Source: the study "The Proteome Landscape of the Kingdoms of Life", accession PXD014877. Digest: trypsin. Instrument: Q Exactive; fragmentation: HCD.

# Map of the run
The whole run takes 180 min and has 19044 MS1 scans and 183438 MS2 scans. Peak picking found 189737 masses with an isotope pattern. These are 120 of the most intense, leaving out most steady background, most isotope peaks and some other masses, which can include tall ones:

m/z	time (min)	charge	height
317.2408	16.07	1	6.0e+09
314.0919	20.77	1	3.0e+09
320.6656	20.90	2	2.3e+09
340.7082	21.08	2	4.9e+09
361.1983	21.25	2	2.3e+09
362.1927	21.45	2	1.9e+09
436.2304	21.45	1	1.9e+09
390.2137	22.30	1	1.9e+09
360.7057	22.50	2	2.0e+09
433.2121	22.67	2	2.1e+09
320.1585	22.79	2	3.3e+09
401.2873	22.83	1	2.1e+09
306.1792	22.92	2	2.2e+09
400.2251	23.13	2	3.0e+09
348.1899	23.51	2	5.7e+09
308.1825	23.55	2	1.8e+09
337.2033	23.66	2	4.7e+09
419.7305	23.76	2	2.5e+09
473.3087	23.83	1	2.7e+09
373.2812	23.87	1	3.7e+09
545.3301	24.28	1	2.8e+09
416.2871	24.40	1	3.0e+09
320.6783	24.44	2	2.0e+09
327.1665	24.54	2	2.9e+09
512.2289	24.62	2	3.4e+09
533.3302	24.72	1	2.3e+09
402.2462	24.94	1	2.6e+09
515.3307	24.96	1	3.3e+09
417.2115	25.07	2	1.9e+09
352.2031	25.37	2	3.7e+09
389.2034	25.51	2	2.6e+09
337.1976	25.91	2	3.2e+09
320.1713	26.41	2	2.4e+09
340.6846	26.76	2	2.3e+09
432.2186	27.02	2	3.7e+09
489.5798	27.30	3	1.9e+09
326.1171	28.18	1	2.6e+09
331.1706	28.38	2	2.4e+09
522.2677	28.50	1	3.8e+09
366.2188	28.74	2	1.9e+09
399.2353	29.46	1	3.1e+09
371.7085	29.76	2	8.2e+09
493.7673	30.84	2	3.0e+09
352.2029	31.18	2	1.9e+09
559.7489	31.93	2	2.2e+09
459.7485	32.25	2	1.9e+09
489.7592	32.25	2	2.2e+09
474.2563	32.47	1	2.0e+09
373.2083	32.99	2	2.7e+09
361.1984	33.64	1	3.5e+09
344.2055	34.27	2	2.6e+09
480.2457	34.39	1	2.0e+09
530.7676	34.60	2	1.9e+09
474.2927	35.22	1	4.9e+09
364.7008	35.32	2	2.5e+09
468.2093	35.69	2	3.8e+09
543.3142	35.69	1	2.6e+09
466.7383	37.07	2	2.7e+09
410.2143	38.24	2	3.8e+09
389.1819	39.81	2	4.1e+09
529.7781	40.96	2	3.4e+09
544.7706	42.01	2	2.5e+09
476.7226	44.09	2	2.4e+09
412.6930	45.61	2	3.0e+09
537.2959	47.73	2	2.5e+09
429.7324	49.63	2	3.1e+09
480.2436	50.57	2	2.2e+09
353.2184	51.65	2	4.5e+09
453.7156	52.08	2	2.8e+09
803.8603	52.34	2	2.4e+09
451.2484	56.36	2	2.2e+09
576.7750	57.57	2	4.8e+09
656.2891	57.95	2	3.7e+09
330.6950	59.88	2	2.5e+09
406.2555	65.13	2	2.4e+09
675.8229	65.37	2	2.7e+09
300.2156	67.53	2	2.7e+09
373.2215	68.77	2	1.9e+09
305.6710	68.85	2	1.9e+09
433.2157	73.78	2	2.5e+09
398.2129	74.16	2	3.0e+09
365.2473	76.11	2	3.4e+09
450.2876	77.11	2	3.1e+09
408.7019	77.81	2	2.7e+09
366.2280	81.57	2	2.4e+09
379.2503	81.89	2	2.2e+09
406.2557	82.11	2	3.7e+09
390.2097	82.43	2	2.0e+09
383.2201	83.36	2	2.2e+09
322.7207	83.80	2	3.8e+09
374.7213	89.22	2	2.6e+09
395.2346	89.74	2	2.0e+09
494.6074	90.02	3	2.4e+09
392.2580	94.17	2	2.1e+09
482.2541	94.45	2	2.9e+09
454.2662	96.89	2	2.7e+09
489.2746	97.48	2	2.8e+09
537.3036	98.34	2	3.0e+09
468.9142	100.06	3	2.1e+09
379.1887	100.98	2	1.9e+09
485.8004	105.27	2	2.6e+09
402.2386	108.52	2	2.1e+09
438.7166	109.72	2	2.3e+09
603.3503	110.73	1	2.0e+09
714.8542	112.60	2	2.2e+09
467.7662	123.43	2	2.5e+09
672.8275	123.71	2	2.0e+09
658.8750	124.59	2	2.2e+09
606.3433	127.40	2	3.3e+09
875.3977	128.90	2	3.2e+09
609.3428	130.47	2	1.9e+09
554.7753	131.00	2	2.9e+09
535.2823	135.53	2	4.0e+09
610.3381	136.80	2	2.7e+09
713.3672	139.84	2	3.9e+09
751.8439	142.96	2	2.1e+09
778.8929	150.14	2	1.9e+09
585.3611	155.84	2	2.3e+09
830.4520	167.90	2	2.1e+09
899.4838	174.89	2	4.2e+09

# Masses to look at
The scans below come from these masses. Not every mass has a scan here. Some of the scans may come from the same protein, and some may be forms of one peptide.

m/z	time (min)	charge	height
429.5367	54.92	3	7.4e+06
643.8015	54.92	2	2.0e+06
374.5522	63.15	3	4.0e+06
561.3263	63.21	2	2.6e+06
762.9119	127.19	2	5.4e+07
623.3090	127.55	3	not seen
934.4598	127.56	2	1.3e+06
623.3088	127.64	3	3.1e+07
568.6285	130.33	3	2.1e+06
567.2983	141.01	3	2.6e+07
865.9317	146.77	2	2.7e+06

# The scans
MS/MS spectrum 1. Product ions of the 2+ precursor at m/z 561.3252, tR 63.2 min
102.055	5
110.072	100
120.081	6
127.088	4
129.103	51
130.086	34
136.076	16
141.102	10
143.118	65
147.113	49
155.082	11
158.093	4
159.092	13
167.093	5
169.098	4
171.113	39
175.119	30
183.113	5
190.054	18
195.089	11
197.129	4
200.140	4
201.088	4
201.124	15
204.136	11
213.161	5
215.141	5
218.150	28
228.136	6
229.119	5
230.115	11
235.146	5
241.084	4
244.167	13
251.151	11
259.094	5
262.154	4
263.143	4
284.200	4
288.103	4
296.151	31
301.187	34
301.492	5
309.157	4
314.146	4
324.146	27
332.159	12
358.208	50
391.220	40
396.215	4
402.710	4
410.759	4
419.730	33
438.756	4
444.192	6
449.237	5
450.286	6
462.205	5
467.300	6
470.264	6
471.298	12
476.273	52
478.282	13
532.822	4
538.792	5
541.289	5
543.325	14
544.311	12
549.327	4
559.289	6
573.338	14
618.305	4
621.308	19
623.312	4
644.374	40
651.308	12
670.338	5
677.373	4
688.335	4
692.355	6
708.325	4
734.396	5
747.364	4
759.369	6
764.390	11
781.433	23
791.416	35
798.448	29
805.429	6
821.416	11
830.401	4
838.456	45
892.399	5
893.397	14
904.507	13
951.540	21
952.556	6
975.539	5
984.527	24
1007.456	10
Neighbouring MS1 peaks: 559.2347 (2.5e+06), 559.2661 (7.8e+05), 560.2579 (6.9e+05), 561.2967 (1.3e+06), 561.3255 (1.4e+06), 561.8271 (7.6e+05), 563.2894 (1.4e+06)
Assignment: GILGHAQNLAK 99%
Interpreted peaks: 147.113 (y1), 218.150 (y2), 573.338 (y5), 644.374 (y6), 781.433 (y7), 391.220 (y7²⁺), 838.456 (y8), 419.730 (y8²⁺), 951.540 (y9), 476.273 (y9²⁺), 171.113 (b2), 284.200 (b3), 478.282 (b5), 677.373 (b7), 791.416 (b8), 396.215 (b8²⁺), 904.507 (b9), 975.539 (b10), 129.103 (y1-H2O), 130.086 (y1-NH3), 200.140 (y2-H2O), 201.124 (y2-NH3), 143.118 (a2), 450.286 (a5), 167.093 (GH-CO internal), 195.089 (GH internal), 228.136 (NL internal), 314.146 (AQN internal), 110.072 (immonium H)

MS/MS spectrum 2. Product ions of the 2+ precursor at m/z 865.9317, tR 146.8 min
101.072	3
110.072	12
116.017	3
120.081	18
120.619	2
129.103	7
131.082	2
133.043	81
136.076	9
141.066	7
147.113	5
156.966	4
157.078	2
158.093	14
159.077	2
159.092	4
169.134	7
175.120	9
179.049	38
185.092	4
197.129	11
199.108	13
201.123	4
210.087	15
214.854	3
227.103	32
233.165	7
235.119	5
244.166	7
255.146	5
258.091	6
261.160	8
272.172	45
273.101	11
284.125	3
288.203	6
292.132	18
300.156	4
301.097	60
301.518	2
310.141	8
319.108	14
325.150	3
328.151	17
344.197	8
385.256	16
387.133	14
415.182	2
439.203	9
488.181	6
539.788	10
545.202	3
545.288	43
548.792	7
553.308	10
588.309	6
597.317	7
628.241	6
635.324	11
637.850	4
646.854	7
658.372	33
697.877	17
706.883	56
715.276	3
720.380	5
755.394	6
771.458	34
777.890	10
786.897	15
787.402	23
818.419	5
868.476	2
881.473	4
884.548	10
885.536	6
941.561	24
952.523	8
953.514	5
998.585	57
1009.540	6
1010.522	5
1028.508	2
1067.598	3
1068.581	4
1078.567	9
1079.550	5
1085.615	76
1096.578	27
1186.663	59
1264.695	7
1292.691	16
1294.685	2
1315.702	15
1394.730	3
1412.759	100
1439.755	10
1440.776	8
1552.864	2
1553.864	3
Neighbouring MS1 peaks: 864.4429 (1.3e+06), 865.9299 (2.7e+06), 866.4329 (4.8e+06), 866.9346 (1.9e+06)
Assignment: GTC[Carbamidomethyl]PETSGGLLIC[Carbamidomethyl]LPR 99%
Interpreted peaks: 175.120 (y1), 272.172 (y2), 385.256 (y3), 545.288 (y4), 658.372 (y5), 771.458 (y6), 884.548 (y7), 941.561 (y8), 998.585 (y9), 1085.615 (y10), 1186.663 (y11), 1315.702 (y12), 1412.759 (y13), 706.883 (y13²⁺), 786.897 (y14²⁺), 159.077 (b2), 319.108 (b3), 545.202 (b5), 158.093 (y1-NH3), 255.146 (y2-NH3), 1067.598 (y10-H2O), 1068.581 (y10-NH3), 697.877 (y13-H2O²⁺), 777.890 (y14-H2O²⁺), 141.066 (b2-H2O), 301.097 (b3-H2O), 628.241 (b6-H2O), 715.276 (b7-H2O), 131.082 (a2), 199.108 (PE-CO internal), 227.103 (PE internal), 258.091 (C[Carbamidomethyl]P internal), 310.141 (PET-H2O internal), 328.151 (PET internal), 387.133 (C[Carbamidomethyl]PE internal), 415.182 (PETS internal), 488.181 (TC[Carbamidomethyl]PE internal), 133.043 (immonium C(cam)), 787.402 (y14²⁺ M+1)

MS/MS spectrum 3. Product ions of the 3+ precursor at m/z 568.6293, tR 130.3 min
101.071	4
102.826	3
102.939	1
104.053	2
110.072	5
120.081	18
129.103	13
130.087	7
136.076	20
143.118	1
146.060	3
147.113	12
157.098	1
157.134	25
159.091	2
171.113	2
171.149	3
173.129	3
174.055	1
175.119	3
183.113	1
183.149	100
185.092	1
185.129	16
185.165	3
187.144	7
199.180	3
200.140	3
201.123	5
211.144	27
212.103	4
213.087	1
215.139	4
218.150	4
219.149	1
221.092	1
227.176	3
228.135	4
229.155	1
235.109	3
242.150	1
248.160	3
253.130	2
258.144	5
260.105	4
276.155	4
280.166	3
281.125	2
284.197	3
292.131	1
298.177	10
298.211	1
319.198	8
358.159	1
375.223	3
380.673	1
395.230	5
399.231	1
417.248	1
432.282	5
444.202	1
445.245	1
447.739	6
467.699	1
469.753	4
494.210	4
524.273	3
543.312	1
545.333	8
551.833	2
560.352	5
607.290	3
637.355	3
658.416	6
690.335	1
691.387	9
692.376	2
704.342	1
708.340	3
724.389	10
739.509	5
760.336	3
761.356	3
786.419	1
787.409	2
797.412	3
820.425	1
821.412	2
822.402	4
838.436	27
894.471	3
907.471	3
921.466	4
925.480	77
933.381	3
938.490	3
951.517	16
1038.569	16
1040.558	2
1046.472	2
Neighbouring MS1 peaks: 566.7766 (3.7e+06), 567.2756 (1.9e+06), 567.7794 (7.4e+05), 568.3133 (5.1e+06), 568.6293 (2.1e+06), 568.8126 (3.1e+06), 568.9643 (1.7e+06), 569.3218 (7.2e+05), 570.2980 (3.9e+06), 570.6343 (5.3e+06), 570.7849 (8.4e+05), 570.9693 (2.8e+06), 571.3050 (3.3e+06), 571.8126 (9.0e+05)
Assignment: YGEGHQAW[Trp->Kynurenin]IIGIVEK 35%
Interpreted peaks: 147.113 (y1), 276.155 (y2), 375.223 (y3), 545.333 (y5), 658.416 (y6), 221.092 (b2), 933.381 (b8), 1046.472 (b9), 129.103 (y1-H2O), 130.087 (y1-NH3), 258.144 (y2-H2O), 101.071 (immonium Q), 110.072 (immonium H), 136.076 (immonium Y), 159.091 (immonium W)

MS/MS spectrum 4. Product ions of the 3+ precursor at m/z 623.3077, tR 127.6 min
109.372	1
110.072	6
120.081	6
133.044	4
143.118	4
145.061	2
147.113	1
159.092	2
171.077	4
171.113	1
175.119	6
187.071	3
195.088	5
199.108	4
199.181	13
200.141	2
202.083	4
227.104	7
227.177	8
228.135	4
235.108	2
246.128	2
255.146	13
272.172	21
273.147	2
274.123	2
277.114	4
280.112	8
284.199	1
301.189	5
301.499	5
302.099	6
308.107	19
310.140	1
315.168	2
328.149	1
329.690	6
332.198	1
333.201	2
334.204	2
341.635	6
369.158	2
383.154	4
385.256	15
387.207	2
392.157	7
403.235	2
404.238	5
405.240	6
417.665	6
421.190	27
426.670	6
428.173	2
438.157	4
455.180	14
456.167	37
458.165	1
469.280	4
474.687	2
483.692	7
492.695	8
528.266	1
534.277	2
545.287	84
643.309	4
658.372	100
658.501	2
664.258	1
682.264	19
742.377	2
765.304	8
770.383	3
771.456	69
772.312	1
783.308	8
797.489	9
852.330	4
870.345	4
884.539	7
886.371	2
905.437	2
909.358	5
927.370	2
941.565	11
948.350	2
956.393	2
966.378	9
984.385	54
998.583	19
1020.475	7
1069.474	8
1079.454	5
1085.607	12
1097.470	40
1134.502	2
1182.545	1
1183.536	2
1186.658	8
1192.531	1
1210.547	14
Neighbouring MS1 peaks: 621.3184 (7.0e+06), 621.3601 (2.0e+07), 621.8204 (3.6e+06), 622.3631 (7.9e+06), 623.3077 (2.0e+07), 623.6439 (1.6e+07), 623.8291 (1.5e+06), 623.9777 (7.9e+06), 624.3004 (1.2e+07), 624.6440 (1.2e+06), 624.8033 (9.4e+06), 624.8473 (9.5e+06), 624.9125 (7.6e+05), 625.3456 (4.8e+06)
Compared with scan 2, this peptide measures about 137.05 Da heavier. The peaks in common include that scan's y4, y5, y6, y7, y8, y9, y10 and y11. Shifted by that mass: that scan's b3 to 456.167 (b4 here), b5 to 682.264 (b6 here).
Assignment: HGTC[Carbamidomethyl]PETSGGLLIC[Carbamidomethyl]LPR 99%
Interpreted peaks: 175.119 (y1), 272.172 (y2), 385.256 (y3), 545.287 (y4), 273.147 (y4²⁺), 658.372 (y5), 329.690 (y5²⁺), 771.456 (y6), 884.539 (y7), 941.565 (y8), 998.583 (y9), 1085.607 (y10), 1186.658 (y11), 195.088 (b2), 456.167 (b4), 277.114 (b5²⁺), 682.264 (b6), 341.635 (b6²⁺), 783.308 (b7), 392.157 (b7²⁺), 870.345 (b8), 927.370 (b9), 984.385 (b10), 492.695 (b10²⁺), 1097.470 (b11), 1210.547 (b12), 255.146 (y2-NH3), 528.266 (y4-NH3), 438.157 (b4-H2O), 664.258 (b6-H2O), 765.304 (b7-H2O), 383.154 (b7-H2O²⁺), 852.330 (b8-H2O), 426.670 (b8-H2O²⁺), 909.358 (b9-H2O), 455.180 (b9-H2O²⁺), 966.378 (b10-H2O), 483.692 (b10-H2O²⁺), 1079.454 (b11-H2O), 1192.531 (b12-H2O), 428.173 (a4), 956.393 (a10), 1069.474 (a11), 143.118 (GL-CO internal), 145.061 (SG internal), 171.113 (GL internal), 199.108 (PE-CO internal), 199.181 (LL-CO internal), 202.083 (SGG internal), 227.104 (PE internal), 227.177 (LL internal), 228.135 (GGL internal), 246.128 (IC[Carbamidomethyl]-CO internal), 274.123 (IC[Carbamidomethyl] internal), 284.199 (GLL internal), 310.140 (PET-H2O internal), 315.168 (SGGL internal), 328.149 (PET internal), 387.207 (LIC[Carbamidomethyl] internal), 110.072 (immonium H), 133.044 (immonium C(cam))

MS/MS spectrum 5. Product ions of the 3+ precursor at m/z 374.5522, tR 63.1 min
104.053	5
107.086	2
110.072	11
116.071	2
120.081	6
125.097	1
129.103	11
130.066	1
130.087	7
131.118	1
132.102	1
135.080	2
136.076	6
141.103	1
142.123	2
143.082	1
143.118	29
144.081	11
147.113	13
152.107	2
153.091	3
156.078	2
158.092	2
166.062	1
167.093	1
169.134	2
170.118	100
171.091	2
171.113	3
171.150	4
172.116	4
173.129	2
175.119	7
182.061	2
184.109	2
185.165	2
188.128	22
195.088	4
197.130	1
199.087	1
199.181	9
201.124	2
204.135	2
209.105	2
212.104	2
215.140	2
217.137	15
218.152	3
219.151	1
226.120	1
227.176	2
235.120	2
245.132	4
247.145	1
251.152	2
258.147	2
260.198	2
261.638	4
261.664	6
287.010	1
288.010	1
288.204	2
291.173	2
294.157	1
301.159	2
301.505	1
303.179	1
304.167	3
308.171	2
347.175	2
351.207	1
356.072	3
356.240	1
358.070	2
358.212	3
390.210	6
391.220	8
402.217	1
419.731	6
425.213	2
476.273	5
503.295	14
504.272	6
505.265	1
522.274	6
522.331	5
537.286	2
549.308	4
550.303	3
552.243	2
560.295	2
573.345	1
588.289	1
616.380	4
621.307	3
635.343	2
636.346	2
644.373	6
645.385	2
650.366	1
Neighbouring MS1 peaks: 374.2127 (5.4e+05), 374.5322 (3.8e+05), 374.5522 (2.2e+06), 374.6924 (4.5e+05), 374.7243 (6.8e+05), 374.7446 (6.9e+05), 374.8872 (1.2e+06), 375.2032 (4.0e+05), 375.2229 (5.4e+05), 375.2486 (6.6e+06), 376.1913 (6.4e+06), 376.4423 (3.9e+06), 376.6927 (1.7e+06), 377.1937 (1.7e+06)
Same neutral mass as scan 1, at another charge and at about the same time. Recurring here: that scan's b2, y1, y2, y6, y7²⁺, y8²⁺ and y9²⁺.
Assignment: GILGHAQNLAK 95%
Interpreted peaks: 147.113 (y1), 218.152 (y2), 644.373 (y6), 391.220 (y7²⁺), 419.731 (y8²⁺), 476.273 (y9²⁺), 171.113 (b2), 129.103 (y1-H2O), 130.087 (y1-NH3), 201.124 (y2-NH3), 143.118 (a2), 308.171 (LGH internal), 110.072 (immonium H)

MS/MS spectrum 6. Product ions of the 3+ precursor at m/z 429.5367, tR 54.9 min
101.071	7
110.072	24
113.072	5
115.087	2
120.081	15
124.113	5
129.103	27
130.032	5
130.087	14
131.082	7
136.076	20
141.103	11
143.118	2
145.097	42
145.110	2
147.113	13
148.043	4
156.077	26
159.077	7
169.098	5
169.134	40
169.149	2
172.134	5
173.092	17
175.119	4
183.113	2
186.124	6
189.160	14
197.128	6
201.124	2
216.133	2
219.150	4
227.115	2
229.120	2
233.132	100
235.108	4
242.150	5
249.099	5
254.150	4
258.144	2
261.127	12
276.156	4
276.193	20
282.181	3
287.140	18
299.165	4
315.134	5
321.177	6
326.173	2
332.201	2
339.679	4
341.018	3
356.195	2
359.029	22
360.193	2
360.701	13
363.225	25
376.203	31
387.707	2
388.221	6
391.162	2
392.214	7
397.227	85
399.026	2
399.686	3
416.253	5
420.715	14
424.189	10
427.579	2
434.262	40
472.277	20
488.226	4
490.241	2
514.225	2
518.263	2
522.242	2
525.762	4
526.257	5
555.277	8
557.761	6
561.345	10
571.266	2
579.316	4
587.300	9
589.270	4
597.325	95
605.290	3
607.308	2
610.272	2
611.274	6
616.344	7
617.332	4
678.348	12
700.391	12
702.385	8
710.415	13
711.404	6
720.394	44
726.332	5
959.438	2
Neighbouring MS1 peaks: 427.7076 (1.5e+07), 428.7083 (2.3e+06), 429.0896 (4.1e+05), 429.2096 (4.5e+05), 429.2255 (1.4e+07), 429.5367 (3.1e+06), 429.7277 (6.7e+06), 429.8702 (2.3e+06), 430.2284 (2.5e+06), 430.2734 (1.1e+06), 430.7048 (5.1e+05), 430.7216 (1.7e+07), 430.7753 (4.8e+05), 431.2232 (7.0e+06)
Assignment: TAAGLM[Oxidation]HTFNAH 75%
Interpreted peaks: 156.077 (y1), 227.115 (y2), 488.226 (y4), 589.270 (y5), 726.332 (y6), 522.242 (y9²⁺), 557.761 (y10²⁺), 173.092 (b2), 571.266 (y5-H2O), 490.241 (y9-CH4SO²⁺), 525.762 (y10-CH4SO²⁺), 145.097 (a2), 216.133 (a3), 110.072 (immonium H), 120.081 (immonium F)

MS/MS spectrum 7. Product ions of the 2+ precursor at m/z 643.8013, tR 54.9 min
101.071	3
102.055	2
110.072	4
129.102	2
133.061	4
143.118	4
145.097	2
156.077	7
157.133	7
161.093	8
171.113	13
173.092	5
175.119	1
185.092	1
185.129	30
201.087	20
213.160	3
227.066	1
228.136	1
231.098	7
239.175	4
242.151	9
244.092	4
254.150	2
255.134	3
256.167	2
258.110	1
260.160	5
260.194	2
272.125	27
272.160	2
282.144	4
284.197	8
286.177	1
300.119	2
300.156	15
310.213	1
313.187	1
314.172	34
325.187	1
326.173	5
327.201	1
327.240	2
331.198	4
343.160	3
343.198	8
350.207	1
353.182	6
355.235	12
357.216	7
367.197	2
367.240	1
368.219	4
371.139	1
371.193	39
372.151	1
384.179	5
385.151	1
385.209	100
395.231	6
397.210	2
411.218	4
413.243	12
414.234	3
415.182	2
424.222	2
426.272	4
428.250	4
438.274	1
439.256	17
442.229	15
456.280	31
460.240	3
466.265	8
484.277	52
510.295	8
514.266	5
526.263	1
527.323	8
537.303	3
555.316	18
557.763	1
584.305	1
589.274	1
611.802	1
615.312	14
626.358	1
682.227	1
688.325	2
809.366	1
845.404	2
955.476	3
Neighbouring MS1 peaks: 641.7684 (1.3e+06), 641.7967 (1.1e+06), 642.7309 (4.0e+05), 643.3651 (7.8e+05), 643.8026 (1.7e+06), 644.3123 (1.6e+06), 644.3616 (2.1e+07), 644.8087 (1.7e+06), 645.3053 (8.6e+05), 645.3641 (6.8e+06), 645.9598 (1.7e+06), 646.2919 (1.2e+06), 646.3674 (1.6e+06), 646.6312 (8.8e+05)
Assignment: none found

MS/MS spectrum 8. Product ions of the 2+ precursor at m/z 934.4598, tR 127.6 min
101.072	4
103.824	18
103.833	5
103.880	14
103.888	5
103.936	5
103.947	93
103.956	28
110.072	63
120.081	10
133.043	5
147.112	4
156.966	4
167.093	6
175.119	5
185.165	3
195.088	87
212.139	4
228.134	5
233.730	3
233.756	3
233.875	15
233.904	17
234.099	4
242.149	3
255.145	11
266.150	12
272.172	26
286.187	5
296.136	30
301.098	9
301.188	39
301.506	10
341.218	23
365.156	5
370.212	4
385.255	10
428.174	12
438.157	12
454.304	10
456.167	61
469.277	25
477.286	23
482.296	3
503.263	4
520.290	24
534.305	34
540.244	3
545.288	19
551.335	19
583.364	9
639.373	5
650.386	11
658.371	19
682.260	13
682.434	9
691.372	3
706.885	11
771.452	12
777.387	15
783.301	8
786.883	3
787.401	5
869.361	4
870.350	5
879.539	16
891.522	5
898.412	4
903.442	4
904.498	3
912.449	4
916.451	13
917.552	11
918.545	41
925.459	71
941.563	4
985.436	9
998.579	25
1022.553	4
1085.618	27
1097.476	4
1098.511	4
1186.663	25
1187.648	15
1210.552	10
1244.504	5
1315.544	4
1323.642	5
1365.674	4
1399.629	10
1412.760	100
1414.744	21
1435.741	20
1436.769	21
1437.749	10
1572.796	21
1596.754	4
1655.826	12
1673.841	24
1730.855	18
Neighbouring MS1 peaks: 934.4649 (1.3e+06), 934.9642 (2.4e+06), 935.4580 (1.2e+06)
Same neutral mass as scan 4, at another charge and at about the same time. Recurring here: scan 4's y3, y4, y5, y6, y8, y9, y10 and y11.
Assignment: HGTC[Carbamidomethyl]PETSGGLLIC[Carbamidomethyl]LPR 99%
Interpreted peaks: 175.119 (y1), 272.172 (y2), 385.255 (y3), 545.288 (y4), 658.371 (y5), 771.452 (y6), 941.563 (y8), 998.579 (y9), 1085.618 (y10), 1186.663 (y11), 1412.760 (y13), 706.885 (y13²⁺), 1572.796 (y14), 1673.841 (y15), 1730.855 (y16), 195.088 (b2), 296.136 (b3), 456.167 (b4), 682.260 (b6), 783.301 (b7), 870.350 (b8), 1097.476 (b11), 1210.552 (b12), 1323.642 (b13), 1596.754 (b15), 255.145 (y2-NH3), 534.305 (y10-H2O²⁺), 1655.826 (y15-H2O), 438.157 (b4-H2O), 167.093 (a2), 428.174 (a4), 925.459 (prec-H2O²⁺), 228.134 (GGL internal), 341.218 (GGLL internal), 110.072 (immonium H), 133.043 (immonium C(cam))

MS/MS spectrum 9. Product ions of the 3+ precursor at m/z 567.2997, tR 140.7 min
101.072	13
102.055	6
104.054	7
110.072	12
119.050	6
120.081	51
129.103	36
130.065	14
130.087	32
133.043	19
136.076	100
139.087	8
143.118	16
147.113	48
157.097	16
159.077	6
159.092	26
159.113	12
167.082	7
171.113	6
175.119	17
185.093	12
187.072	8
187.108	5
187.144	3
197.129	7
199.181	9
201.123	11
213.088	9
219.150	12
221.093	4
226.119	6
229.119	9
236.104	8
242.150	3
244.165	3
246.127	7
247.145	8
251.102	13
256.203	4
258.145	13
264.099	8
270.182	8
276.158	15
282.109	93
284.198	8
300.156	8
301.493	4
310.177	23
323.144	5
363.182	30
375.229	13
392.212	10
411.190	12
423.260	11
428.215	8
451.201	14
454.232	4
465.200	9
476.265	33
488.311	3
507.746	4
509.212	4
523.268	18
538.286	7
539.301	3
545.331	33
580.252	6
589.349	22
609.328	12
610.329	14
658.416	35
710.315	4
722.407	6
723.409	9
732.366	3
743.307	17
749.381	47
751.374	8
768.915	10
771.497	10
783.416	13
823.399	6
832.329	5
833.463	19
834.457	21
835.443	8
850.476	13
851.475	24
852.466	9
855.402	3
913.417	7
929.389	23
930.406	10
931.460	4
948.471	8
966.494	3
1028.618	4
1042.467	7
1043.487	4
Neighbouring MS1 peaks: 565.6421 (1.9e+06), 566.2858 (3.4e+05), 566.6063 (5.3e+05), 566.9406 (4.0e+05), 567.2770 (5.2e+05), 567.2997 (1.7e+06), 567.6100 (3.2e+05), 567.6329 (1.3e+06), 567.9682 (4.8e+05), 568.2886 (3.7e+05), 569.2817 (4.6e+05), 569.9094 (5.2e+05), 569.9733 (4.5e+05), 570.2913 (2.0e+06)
Assignment: YGEGHQAWIIGIVEK 99%
Interpreted peaks: 147.113 (y1), 276.158 (y2), 375.229 (y3), 488.311 (y4), 545.331 (y5), 658.416 (y6), 771.497 (y7), 1028.618 (y9), 768.915 (y14²⁺), 221.093 (b2), 743.307 (b7), 929.389 (b8), 465.200 (b8²⁺), 1042.467 (b9), 129.103 (y1-H2O), 130.087 (y1-NH3), 258.145 (y2-H2O), 270.182 (GIV internal), 284.198 (IIG internal), 101.072 (immonium Q), 102.055 (immonium E), 110.072 (immonium H), 136.076 (immonium Y), 159.092 (immonium W)

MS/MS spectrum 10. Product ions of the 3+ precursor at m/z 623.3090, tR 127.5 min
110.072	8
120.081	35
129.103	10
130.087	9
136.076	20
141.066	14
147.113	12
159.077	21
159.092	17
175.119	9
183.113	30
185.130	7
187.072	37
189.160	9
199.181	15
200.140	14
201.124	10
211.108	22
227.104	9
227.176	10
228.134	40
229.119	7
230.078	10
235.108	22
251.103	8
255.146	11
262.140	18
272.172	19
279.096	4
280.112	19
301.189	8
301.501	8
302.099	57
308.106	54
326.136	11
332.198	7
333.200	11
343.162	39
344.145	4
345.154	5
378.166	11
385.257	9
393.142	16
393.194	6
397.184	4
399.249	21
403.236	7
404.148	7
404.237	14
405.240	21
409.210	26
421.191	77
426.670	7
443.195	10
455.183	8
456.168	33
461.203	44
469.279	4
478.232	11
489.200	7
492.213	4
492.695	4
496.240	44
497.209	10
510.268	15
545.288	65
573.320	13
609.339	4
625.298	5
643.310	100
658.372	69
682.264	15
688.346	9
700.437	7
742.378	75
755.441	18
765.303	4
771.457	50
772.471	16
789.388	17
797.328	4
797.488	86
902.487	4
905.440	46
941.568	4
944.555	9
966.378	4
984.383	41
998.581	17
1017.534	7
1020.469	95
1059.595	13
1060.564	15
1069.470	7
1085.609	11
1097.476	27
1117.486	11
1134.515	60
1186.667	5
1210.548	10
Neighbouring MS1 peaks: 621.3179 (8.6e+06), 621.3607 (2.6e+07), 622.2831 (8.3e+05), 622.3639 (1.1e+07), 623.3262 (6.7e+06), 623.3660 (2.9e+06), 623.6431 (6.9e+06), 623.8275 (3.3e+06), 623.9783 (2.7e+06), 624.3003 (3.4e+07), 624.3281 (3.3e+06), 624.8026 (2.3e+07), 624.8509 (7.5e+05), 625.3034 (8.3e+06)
The same neutral mass as scan 8, at another charge and at about the same time. Shared peaks include scan 8's y3, y4, y5, y6, y8, y9, y10 and y11.
Assignment: HGTC[Carbamidomethyl]PETSGGLLIC[Carbamidomethyl]LPR 99%
Interpreted peaks: 175.119 (y1), 272.172 (y2), 385.257 (y3), 545.288 (y4), 658.372 (y5), 771.457 (y6), 941.568 (y8), 998.581 (y9), 1085.609 (y10), 1186.667 (y11), 456.168 (b4), 682.264 (b6), 984.383 (b10), 492.695 (b10²⁺), 1097.476 (b11), 1210.548 (b12), 255.146 (y2-NH3), 765.303 (b7-H2O), 426.670 (b8-H2O²⁺), 455.183 (b9-H2O²⁺), 966.378 (b10-H2O), 1069.470 (a11), 228.134 (GGL internal), 110.072 (immonium H)

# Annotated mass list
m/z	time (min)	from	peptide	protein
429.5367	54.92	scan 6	TAAGLM[Oxidation]HTFNAH (uncertain)	SEPHS1 (or a close relative), if the peptide is right
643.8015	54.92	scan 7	not assigned	-
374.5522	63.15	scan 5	GILGHAQNLAK	SEPHS1
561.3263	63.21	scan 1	GILGHAQNLAK	SEPHS1
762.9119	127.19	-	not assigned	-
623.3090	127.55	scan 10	HGTC[Carbamidomethyl]PETSGGLLIC[Carbamidomethyl]LPR	SEPHS1
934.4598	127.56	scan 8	HGTC[Carbamidomethyl]PETSGGLLIC[Carbamidomethyl]LPR	SEPHS1
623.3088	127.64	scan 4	HGTC[Carbamidomethyl]PETSGGLLIC[Carbamidomethyl]LPR	SEPHS1
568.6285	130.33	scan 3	YGEGHQAW[Trp->Kynurenin]IIGIVEK (only a guess)	SEPHS1, if the peptide is right
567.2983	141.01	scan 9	YGEGHQAWIIGIVEK	SEPHS1
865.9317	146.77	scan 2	GTC[Carbamidomethyl]PETSGGLLIC[Carbamidomethyl]LPR	SEPHS1

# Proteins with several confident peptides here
- Scans 1, 2, 4, 5, 8, 9 and 10: 4 peptides of Selenide, water dikinase 1 (SEPHS1, P49903, Homo sapiens). These scans cover residues 270-280, 314-330 and 345-359 of its 392 residues. Scans 3 and 6 may belong here too.